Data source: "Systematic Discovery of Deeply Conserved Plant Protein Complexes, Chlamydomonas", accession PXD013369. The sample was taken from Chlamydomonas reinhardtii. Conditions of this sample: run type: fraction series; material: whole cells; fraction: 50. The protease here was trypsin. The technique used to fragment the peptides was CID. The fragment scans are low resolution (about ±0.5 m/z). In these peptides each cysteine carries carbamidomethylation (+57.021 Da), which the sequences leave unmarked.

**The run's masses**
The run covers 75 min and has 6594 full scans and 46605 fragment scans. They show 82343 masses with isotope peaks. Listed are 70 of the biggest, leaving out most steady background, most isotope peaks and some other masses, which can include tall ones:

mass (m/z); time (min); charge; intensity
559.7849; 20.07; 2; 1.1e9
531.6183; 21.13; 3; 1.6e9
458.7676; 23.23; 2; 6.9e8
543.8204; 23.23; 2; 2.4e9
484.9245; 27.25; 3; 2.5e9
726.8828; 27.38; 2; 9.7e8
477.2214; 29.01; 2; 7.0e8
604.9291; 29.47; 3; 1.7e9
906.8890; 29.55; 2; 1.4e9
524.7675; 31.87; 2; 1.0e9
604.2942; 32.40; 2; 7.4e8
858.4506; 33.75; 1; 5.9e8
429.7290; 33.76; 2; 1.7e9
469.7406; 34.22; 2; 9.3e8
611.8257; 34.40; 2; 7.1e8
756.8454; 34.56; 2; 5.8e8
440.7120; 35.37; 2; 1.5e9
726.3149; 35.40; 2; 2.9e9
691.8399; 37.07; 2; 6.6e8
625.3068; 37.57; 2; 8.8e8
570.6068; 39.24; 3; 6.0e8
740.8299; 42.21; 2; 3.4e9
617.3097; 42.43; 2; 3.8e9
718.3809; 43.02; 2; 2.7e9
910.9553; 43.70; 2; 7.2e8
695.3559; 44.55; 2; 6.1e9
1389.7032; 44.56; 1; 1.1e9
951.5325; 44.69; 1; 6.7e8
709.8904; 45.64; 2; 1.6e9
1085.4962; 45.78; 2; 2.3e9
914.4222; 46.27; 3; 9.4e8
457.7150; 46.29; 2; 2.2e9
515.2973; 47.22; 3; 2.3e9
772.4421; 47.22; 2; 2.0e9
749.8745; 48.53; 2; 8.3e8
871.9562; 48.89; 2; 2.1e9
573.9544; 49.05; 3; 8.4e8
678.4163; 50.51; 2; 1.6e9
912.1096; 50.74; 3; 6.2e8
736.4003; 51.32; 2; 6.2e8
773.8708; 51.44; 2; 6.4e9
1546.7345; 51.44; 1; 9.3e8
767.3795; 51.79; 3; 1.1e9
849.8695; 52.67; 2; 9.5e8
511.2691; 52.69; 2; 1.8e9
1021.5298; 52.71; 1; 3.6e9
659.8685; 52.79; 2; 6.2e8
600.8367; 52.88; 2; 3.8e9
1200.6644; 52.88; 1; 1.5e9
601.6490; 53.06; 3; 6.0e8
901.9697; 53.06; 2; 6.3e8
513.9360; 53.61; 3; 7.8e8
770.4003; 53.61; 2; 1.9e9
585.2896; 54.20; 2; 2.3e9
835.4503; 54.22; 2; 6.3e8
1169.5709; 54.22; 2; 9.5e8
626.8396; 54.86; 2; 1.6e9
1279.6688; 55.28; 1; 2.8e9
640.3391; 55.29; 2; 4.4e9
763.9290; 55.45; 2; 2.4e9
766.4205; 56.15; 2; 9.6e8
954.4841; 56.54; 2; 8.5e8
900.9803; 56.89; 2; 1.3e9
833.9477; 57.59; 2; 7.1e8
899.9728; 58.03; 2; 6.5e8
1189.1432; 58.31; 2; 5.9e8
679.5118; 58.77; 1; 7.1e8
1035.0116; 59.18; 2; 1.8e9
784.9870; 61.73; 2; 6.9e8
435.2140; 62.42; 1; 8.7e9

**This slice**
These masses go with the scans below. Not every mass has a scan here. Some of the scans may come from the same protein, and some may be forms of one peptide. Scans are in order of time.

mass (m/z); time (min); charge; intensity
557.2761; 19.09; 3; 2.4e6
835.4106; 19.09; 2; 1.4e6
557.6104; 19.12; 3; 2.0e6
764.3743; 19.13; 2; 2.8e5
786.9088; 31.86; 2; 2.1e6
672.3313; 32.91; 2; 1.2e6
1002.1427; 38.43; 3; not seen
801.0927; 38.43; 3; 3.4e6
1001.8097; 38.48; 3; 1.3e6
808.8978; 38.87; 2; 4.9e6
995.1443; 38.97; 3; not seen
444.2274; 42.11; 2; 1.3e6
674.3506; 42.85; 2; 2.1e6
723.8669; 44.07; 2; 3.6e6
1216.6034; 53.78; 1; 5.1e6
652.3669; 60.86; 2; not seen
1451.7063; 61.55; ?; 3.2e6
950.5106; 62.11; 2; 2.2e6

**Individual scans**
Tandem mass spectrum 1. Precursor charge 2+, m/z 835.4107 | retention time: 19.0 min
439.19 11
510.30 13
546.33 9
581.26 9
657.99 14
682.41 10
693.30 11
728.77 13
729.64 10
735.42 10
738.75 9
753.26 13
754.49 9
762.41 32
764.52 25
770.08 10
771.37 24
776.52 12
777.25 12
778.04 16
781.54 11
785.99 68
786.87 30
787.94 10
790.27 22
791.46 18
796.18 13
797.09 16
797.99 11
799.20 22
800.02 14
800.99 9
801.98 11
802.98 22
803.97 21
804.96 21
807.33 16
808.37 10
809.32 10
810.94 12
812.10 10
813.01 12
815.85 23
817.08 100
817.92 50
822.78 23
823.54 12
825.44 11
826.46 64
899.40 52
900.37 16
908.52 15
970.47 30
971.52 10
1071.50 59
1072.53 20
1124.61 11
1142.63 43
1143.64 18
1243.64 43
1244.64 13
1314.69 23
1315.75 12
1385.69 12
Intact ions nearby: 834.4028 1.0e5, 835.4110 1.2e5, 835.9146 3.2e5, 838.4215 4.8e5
Rank 1: AAAAAATATAHSEELER
Certainty: 0.99
Other candidates: n/a
Protein: TATA element modulatory factor 1 TATA binding domain-containing protein (CHLRE_09g400812v5, A0A2K3DF01)
Annotation:
y4 546.33
y6 762.41
y7 899.40
y8 970.47
y9 1071.50
y10 1142.63
y11 1243.64
y12 1314.69
y12^2 657.99
y13 1385.69
y15^2 764.52
b10 771.37
b11 908.52
b13 1124.61
b7-H2O 510.30
b8-H2O 581.26
b9-H2O 682.41
prec-H2O^2 826.46
y7 isotope 900.37
y8 isotope 971.52
y9 isotope 1072.53
y10 isotope 1143.64
y11 isotope 1244.64
y12 isotope 1315.75

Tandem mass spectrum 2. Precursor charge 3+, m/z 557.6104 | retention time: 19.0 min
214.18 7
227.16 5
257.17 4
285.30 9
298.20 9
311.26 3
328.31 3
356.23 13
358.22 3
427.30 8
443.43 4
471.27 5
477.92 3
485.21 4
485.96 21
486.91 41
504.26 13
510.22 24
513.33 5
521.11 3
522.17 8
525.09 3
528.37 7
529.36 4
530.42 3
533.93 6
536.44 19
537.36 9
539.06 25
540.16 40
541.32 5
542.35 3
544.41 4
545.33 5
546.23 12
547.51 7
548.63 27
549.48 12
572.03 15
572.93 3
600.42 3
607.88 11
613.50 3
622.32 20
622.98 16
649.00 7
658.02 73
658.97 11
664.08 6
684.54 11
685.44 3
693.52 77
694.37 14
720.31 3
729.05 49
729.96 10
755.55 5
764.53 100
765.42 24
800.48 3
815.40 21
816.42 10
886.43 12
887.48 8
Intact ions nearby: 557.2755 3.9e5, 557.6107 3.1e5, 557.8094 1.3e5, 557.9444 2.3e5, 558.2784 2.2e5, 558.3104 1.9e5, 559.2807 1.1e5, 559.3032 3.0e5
Rank 1: AAAAAATATAHSEELER at M+1
Certainty: 0.99
Other candidates: n/a
Protein: TATA element modulatory factor 1 TATA binding domain-containing protein (CHLRE_09g400812v5, A0A2K3DF01)
Annotation:
y4 546.23
y8^2 485.96
y9^2 536.44
y10^2 572.03
y11^2 622.32
y12^2 658.02
y13^2 693.52
y14^2 729.05
y15^2 764.53
b3 214.18
b4 285.30
b5 356.23
b6 427.30
b7-H2O or y15^3 510.22

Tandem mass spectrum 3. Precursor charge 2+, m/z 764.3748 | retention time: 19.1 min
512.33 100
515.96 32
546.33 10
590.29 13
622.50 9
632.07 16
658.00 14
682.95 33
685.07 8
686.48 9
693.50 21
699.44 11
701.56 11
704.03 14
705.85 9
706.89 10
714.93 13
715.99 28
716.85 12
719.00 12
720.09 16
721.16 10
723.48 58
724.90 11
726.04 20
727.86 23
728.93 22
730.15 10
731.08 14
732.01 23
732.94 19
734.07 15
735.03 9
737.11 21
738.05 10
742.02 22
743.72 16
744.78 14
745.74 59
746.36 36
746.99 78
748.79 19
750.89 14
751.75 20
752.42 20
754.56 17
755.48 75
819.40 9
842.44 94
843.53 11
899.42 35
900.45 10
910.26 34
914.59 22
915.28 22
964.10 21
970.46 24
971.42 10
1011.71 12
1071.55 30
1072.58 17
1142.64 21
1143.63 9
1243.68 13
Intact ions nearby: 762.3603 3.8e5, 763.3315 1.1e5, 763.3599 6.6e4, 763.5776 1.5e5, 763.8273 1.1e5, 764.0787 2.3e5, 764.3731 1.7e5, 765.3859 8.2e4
Compared with scan 1, this peptide measures about 142.07 Da lighter. Recurring here: scan 1's y4, y7, y8, y9, y10, y11 and y12^2. Moved by the same mass, divided by the ion's charge: that scan's y15^2 to 693.50 (y13^2 here).
Rank 1: AAAATATAHSEELER
Certainty: 0.99
Other candidates: n/a
Protein: TATA element modulatory factor 1 TATA binding domain-containing protein (CHLRE_09g400812v5, A0A2K3DF01)
Annotation:
y4 546.33
y7 899.42
y8 970.46
y9 1071.55
y10 1142.64
y11 1243.68
y11^2 622.50
y12^2 658.00
y13^2 693.50
prec-H2O^2 755.48
y7 isotope 900.45
y8 isotope 971.42
y9 isotope 1072.58
y10 isotope 1143.63

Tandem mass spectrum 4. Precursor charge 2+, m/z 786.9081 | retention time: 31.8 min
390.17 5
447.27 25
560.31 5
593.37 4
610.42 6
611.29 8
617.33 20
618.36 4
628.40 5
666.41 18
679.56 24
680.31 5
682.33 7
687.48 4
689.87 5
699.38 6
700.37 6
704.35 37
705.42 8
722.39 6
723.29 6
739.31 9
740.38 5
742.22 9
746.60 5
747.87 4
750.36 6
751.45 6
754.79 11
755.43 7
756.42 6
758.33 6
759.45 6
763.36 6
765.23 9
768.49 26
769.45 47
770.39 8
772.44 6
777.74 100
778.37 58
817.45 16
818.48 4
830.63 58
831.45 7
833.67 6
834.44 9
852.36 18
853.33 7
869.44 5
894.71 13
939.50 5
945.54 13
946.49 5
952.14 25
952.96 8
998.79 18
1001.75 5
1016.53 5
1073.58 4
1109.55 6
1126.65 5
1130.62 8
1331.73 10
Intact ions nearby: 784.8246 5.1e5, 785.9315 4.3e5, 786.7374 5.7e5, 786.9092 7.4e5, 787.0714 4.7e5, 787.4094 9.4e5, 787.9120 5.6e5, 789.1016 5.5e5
Rank 1: QLGGSGQQLSGLGGASR
Certainty: 0.99
Other candidates: n/a
Protein: TATA element modulatory factor 1 TATA binding domain-containing protein (CHLRE_09g400812v5, A0A2K3DF01)
Annotation:
y4 390.17
y5 447.27
y6 560.31
y7 617.33
y8 704.35
y9 817.45
y10 945.54
y11 1073.58
y12 1130.62
y15 1331.73
y15^2 666.41
b7 628.40
b8 756.42
b9 869.44
b12 1126.65
b7-H2O 610.42
b7-NH3 611.29
b8-NH3 739.31
b9-NH3 852.36
b10-NH3 939.50
b12-NH3 1109.55
prec-H2O^2 777.74
y7 isotope 618.36
y8 isotope 705.42
b8-NH3 isotope 740.38
y9 isotope 818.48
b9-NH3 isotope 853.33
y10 isotope 946.49

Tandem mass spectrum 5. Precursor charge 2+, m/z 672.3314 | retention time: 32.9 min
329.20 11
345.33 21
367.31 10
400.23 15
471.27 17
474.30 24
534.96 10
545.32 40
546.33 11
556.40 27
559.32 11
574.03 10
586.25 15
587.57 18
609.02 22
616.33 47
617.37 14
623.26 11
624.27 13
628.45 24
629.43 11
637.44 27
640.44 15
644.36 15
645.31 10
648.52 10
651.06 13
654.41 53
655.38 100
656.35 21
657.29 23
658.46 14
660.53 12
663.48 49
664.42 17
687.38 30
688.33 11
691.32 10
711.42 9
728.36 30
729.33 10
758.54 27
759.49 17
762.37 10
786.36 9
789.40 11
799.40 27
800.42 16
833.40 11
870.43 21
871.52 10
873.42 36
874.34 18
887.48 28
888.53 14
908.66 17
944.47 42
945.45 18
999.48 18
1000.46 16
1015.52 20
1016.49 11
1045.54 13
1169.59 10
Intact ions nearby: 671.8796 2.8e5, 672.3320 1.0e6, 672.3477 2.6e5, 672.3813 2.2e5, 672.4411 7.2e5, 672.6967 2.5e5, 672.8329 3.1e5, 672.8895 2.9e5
Rank 1: ADAAAADAAAAEGLR
Certainty: 0.99
Other candidates: n/a
Protein: TATA element modulatory factor 1 TATA binding domain-containing protein (CHLRE_09g400812v5, A0A2K3DF01)
Annotation:
y3 345.33
y4 474.30
y5 545.32
y6 616.33
y7 687.38
y8 758.54
y9 873.42
y10 944.47
y11 1015.52
b4 329.20
b5 400.23
b6 471.27
b7 586.25
b8 657.29
b9 728.36
b10 799.40
b11 870.43
b12 999.48
b14 1169.59
prec-H2O^2 663.48
y5 isotope 546.33
y6 isotope 617.37
y7 isotope 688.33
b9 isotope 729.33
y8 isotope 759.49
b10 isotope 800.42
b11 isotope 871.52
y9 isotope 874.34
y10 isotope 945.45
y11 isotope 1016.49

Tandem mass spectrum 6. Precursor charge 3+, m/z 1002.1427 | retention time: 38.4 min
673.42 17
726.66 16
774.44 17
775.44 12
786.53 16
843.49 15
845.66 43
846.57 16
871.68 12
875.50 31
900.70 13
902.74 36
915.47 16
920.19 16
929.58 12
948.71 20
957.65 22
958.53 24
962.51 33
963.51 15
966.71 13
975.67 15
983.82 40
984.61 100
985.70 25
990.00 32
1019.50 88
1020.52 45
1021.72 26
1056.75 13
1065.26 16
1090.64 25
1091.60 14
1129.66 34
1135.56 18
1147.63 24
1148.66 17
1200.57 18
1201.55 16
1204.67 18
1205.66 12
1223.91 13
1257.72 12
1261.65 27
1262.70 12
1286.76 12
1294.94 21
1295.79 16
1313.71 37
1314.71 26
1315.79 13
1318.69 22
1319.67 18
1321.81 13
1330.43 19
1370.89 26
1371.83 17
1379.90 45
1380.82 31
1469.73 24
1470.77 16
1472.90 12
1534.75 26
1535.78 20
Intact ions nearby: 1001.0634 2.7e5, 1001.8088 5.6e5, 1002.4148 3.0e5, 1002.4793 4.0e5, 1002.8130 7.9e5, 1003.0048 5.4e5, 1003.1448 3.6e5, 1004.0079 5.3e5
Rank 1: GGGAGLASHYSNGALGVDTGGGGAGSTTDAAAVAR at M+1
Certainty: 0.90
Other candidates: GGGAGLASHYSN[Deamidated]GALGVDTGGGGAGSTTDAAAVAR (prob. 0.10)
The 1 Da shift has two readings: isotope or deamidation.
Protein: TATA element modulatory factor 1 TATA binding domain-containing protein (CHLRE_09g400812v5, A0A2K3DF01)
Annotation, taking the likeliest candidate:
y7 673.42
y8 774.44
y9 875.50
y10 962.51
y11 1019.50
y12 1090.64
y13 1147.63
y14 1204.67
y15 1261.65
y16 1318.69
y18 1534.75
y20^2 845.66
y21^2 902.74
y23^2 966.71
b11 958.53
b14 1200.57
b15 1313.71
b17 1469.73
b21^2 900.70
b26^2 1065.26
b29^2 1223.91
b31^2 1294.94
b32^2 1330.43
b33^2 1379.90
b19^2 or a10 843.49
b23^2 or y23-H2O^2 957.65
b13 or y13-H2O 1129.66
y10 isotope 963.51
y11 isotope 1020.52
y12 isotope 1091.60
b14 isotope 1201.55
y14 isotope 1205.66
y15 isotope 1262.70
b15 isotope 1314.71
y16 isotope 1319.67
b17 isotope 1470.77
y18 isotope 1535.78

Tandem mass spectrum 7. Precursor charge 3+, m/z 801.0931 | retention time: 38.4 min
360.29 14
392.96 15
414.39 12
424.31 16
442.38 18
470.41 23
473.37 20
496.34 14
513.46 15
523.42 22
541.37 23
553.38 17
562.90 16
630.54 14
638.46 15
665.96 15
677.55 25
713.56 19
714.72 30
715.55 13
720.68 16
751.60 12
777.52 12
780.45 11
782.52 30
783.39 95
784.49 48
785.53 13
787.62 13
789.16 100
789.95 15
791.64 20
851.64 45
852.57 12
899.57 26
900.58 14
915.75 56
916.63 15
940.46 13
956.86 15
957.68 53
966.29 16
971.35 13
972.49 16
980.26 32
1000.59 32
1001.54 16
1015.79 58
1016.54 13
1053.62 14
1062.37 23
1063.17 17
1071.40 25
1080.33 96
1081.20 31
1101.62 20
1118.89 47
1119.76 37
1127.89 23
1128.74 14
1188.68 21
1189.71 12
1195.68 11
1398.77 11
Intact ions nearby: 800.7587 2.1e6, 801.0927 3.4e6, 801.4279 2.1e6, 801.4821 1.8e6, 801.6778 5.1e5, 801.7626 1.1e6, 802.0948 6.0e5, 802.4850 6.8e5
Rank 1: QLEAEKEELAASTTDASRPLLK at M+1
Certainty: 0.99
Other candidates: n/a
Protein: TATA element modulatory factor 1 TATA binding domain-containing protein (CHLRE_09g400812v5, A0A2K3DF01)
Annotation:
y4 470.41
y6 713.56
y7 784.49
y7^2 392.96
y8 899.57
y9 1000.59
y10 1101.62
y11 1188.68
y12^2 630.54
y13^2 665.96
y16^2 851.64
y17^2 915.75
y18^2 980.26
y19^2 1015.79
y19^3 677.55
y20^2 1080.33
y20^3 720.68
b4 442.38
b14^2 751.60
b18^2 966.29
b4-H2O 424.31
b5-H2O 553.38
b8-NH3 940.46
b21^2 or y21-H2O^2 1127.89
y7 isotope 785.53
y8 isotope 900.58
y9 isotope 1001.54
y11 isotope 1189.71

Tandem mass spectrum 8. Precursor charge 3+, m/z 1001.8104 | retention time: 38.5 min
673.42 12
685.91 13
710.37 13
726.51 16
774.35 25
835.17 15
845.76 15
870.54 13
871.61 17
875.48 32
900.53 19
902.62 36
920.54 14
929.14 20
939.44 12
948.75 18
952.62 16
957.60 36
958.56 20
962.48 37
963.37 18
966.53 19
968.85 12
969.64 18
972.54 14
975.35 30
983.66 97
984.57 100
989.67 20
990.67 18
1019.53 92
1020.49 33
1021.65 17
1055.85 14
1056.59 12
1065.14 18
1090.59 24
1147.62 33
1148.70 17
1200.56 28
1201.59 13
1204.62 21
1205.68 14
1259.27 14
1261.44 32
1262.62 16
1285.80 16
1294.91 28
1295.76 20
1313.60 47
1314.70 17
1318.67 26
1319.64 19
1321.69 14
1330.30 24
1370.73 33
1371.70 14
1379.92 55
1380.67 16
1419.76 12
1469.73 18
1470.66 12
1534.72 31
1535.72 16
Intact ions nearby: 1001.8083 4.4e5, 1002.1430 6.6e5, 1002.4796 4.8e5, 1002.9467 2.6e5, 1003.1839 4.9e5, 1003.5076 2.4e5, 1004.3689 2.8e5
Rank 1: GGGAGLASHYSNGALGVDTGGGGAGSTTDAAAVAR
Certainty: 0.99
Other candidates: n/a
Protein: TATA element modulatory factor 1 TATA binding domain-containing protein (CHLRE_09g400812v5, A0A2K3DF01)
Annotation:
y7 673.42
y8 774.35
y9 875.48
y10 962.48
y11 1019.53
y12 1090.59
y13 1147.62
y14 1204.62
y15 1261.44
y16 1318.67
y17 1419.76
y17^2 710.37
y18 1534.72
y21^2 902.62
y23^2 966.53
b14 1200.56
b15 1313.60
b16 1370.73
b16^2 685.91
b17 1469.73
b21^2 900.53
b23^2 957.60
b26^2 1065.14
b30^2 1259.27
b31^2 1294.91
b32^2 1330.30
b33^2 1379.92
b17-H2O^2 726.51
b22^2 or y22-H2O^2 929.14
y10 isotope 963.37
y11 isotope 1020.49
b14 isotope 1201.59
y14 isotope 1205.68
y15 isotope 1262.62
b15 isotope 1314.70
y16 isotope 1319.64
b16 isotope 1371.70
b17 isotope 1470.66
y18 isotope 1535.72

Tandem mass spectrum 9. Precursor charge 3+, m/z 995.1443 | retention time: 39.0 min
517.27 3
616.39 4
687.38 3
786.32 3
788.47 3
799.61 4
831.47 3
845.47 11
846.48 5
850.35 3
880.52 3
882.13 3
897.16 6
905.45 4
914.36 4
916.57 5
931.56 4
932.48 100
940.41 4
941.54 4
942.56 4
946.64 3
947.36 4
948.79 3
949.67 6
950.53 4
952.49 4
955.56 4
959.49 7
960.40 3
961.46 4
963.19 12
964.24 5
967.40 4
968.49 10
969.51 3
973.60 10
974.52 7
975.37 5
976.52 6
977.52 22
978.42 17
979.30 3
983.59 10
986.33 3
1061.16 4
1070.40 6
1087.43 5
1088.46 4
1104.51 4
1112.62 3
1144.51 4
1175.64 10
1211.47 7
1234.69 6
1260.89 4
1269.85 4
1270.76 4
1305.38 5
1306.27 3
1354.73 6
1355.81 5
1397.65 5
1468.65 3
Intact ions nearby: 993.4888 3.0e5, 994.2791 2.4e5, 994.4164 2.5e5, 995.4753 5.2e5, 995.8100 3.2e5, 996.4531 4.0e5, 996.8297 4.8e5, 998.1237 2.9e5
Rank 1: AASEDGGGGEQGAGPGVAGAGAGTGAGAGTAVAAVTR
Certainty: 0.90
Other candidates: n/a
Protein: TATA element modulatory factor 1 TATA binding domain-containing protein (CHLRE_09g400812v5, A0A2K3DF01)
Annotation:
y5 517.27
y6 616.39
y7 687.38
y8 788.47
y9 845.47
y10 916.57
y11 973.60
b10 831.47
b11 959.49
b13 1087.43
b14 1144.51
b17 1397.65
b18 1468.65
b35^2 1354.73
y11-H2O 955.56
b24-H2O^2 932.48
b31-H2O^2 1175.64
y9 isotope 846.48
b11 isotope 960.40
y11 isotope 974.52
b13 isotope 1088.46

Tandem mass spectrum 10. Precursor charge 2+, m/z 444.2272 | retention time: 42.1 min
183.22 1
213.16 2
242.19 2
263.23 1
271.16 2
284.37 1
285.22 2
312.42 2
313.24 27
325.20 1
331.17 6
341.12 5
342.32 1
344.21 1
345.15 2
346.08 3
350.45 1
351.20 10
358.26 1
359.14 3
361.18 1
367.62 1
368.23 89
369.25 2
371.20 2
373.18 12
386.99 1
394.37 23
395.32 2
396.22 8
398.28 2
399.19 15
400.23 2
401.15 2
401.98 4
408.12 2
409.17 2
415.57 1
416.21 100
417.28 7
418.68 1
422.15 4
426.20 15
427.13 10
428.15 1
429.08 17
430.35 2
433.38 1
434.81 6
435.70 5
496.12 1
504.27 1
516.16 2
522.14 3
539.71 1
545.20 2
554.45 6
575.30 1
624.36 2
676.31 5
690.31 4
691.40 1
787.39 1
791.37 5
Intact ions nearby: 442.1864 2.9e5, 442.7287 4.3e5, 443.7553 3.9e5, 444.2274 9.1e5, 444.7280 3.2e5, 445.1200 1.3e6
Rank 1: unknown

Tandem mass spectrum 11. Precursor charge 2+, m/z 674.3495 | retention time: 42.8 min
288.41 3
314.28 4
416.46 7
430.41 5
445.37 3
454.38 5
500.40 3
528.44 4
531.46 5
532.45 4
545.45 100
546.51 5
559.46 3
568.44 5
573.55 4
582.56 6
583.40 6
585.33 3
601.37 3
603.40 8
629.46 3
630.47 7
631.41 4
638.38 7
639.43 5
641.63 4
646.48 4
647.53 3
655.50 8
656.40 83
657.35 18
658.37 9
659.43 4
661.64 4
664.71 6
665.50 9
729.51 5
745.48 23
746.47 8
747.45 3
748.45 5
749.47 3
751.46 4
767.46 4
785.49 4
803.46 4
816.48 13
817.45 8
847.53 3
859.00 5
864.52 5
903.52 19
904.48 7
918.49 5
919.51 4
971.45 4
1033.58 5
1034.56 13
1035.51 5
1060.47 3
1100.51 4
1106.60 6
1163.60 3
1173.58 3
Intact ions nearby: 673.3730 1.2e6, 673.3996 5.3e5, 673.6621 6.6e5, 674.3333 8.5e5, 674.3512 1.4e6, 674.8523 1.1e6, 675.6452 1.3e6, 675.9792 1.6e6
Rank 1: LAEMSASIEQLR
Certainty: 0.99
Other candidates: n/a
Protein: TATA element modulatory factor 1 TATA binding domain-containing protein (CHLRE_09g400812v5, A0A2K3DF01)
Annotation:
y4 545.45
y6 745.48
y7 816.48
y8 903.52
y9 1034.56
y10 1163.60
b3 314.28
b4 445.37
b6 603.40
b8 803.46
b10 1060.47
b11 1173.58
b6-H2O 585.33
b8-H2O 785.49
prec-H2O^2 665.50
y4 isotope 546.51
y6 isotope 746.47
y7 isotope 817.45
y9 isotope 1035.51

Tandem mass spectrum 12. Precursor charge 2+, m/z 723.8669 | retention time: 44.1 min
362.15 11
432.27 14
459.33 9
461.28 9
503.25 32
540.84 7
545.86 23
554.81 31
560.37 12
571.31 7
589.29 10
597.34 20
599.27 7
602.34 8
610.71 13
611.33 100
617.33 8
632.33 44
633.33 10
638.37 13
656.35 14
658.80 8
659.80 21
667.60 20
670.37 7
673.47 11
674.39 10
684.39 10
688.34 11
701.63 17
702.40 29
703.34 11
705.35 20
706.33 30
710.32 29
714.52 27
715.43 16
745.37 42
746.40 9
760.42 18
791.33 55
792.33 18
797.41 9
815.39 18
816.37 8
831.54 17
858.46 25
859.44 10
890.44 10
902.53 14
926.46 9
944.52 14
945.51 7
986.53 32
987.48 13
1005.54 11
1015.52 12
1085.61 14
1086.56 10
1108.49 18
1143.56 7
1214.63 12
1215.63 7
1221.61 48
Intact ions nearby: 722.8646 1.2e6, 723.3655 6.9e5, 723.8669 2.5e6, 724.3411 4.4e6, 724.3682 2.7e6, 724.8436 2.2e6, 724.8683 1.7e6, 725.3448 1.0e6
Rank 1: TMEVQLLEAQER
Certainty: 0.99
Other candidates: n/a
Protein: TATA element modulatory factor 1 TATA binding domain-containing protein (CHLRE_09g400812v5, A0A2K3DF01)
Annotation:
y3 432.27
y4 503.25
y5 632.33
y6 745.37
y7 858.46
y8 986.53
y9 1085.61
y10 1214.63
y11^2 673.47
b3 362.15
b4 461.28
b5 589.29
b6 702.40
b7 815.39
b8 944.52
b9 1015.52
b10 1143.56
b5-H2O 571.31
b6-H2O 684.39
b7-H2O 797.41
b8-H2O 926.46
y5 isotope 633.33
b6 isotope 703.34
y6 isotope 746.40
b7 isotope 816.37
y7 isotope 859.44
b8 isotope 945.51
y8 isotope 987.48
y9 isotope 1086.56
y10 isotope 1215.63

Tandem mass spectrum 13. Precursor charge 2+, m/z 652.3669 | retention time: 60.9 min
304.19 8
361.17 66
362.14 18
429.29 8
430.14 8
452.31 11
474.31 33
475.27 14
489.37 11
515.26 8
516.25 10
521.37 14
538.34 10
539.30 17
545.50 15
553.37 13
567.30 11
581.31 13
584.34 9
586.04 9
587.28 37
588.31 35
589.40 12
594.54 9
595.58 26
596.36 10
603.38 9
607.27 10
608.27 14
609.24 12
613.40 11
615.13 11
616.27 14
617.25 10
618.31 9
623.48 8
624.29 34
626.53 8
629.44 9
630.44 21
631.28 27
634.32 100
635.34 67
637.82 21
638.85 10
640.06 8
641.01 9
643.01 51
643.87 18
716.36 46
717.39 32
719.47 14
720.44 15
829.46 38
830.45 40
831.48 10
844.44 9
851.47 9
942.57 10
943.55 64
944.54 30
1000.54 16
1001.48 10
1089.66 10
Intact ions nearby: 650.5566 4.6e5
Rank 1: VDFLLELLGER
Certainty: 0.99
Other candidates: n/a
Protein: TATA element modulatory factor 1 TATA binding domain-containing protein (CHLRE_09g400812v5, A0A2K3DF01)
Annotation:
y2 304.19
y3 361.17
y4 474.31
y5 587.28
y6 716.36
y7 829.46
y8 942.57
y9 1089.66
y9^2 545.50
b3 362.14
b4 475.27
b7 830.45
b8 943.55
b9 1000.54
prec-H2O^2 643.01
b7 isotope 831.48
b8 isotope 944.54
b9 isotope 1001.48

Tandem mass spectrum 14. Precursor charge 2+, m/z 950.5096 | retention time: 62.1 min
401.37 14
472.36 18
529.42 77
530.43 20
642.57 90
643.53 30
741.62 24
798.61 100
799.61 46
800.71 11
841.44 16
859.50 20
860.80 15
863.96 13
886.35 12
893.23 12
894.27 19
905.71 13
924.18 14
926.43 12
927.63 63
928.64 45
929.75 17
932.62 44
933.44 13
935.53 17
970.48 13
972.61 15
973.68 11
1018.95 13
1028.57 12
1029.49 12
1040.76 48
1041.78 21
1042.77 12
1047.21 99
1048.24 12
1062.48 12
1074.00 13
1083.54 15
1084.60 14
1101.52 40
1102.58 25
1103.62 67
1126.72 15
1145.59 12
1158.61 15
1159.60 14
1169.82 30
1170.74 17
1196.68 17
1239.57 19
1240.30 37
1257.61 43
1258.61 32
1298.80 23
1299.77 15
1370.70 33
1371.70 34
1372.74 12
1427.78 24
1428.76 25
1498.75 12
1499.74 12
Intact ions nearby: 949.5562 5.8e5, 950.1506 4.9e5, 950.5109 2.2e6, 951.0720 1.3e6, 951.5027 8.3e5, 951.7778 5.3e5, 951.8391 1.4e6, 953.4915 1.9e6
Rank 1: LSAAEEEELEGVLGALLR at M+1
Certainty: 0.99
Other candidates: n/a
Protein: TATA element modulatory factor 1 TATA binding domain-containing protein (CHLRE_09g400812v5, A0A2K3DF01)
Annotation:
y3 401.37
y5 529.42
y6 642.57
y7 741.62
y8 798.61
y9 927.63
y10 1040.76
y11 1169.82
y12 1298.80
b8 859.50
b9 972.61
b10 1101.52
b11 1158.61
b12 1257.61
b13 1370.70
b15 1498.75
b8-H2O 841.44
b10-H2O 1083.54
b12-H2O 1239.57
b5 or y4 472.36
b14 or y13 1427.78
y5 isotope 530.43
y6 isotope 643.53
y8 isotope 799.61
y9 isotope 928.64
b9 isotope 973.68
y10 isotope 1041.78
b10 isotope 1102.58
y11 isotope 1170.74
b12 isotope 1258.61
y12 isotope 1299.77
b13 isotope 1371.70
b15 isotope 1499.74

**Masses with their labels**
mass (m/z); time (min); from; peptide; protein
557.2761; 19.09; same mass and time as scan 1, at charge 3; AAAAAATATAHSEELER; TATA element modulatory factor 1 TATA binding domain-containing protein (A0A2K3DF01)
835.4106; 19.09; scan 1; AAAAAATATAHSEELER; TATA element modulatory factor 1 TATA binding domain-containing protein (A0A2K3DF01)
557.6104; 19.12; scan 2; AAAAAATATAHSEELER at M+1; TATA element modulatory factor 1 TATA binding domain-containing protein (A0A2K3DF01)
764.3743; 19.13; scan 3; AAAATATAHSEELER; TATA element modulatory factor 1 TATA binding domain-containing protein (A0A2K3DF01)
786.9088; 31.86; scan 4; QLGGSGQQLSGLGGASR; TATA element modulatory factor 1 TATA binding domain-containing protein (A0A2K3DF01)
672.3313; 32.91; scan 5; ADAAAADAAAAEGLR; TATA element modulatory factor 1 TATA binding domain-containing protein (A0A2K3DF01)
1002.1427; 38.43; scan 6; GGGAGLASHYSNGALGVDTGGGGAGSTTDAAAVAR at M+1; TATA element modulatory factor 1 TATA binding domain-containing protein (A0A2K3DF01)
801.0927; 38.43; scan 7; QLEAEKEELAASTTDASRPLLK at M+1; TATA element modulatory factor 1 TATA binding domain-containing protein (A0A2K3DF01)
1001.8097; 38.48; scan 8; GGGAGLASHYSNGALGVDTGGGGAGSTTDAAAVAR; TATA element modulatory factor 1 TATA binding domain-containing protein (A0A2K3DF01)
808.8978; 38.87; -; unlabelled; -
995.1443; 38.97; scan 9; AASEDGGGGEQGAGPGVAGAGAGTGAGAGTAVAAVTR; TATA element modulatory factor 1 TATA binding domain-containing protein (A0A2K3DF01)
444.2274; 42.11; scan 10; unlabelled; -
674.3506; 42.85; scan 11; LAEMSASIEQLR; TATA element modulatory factor 1 TATA binding domain-containing protein (A0A2K3DF01)
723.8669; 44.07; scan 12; TMEVQLLEAQER; TATA element modulatory factor 1 TATA binding domain-containing protein (A0A2K3DF01)
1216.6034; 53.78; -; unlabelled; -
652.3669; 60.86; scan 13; VDFLLELLGER; TATA element modulatory factor 1 TATA binding domain-containing protein (A0A2K3DF01)
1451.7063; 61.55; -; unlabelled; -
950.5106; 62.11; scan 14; LSAAEEEELEGVLGALLR at M+1; TATA element modulatory factor 1 TATA binding domain-containing protein (A0A2K3DF01)

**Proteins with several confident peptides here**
- Scans 1, 2, 3, 4, 5, 6, 7, 8, 9, 11, 12, 13 and 14: 11 peptides of TATA element modulatory factor 1 TATA binding domain-containing protein (CHLRE_09g400812v5, A0A2K3DF01). These scans cover residues 105-116, 156-184, 271-292, 443-459, 487-541, 554-588, 618-632 and 642-652 of its 784 residues.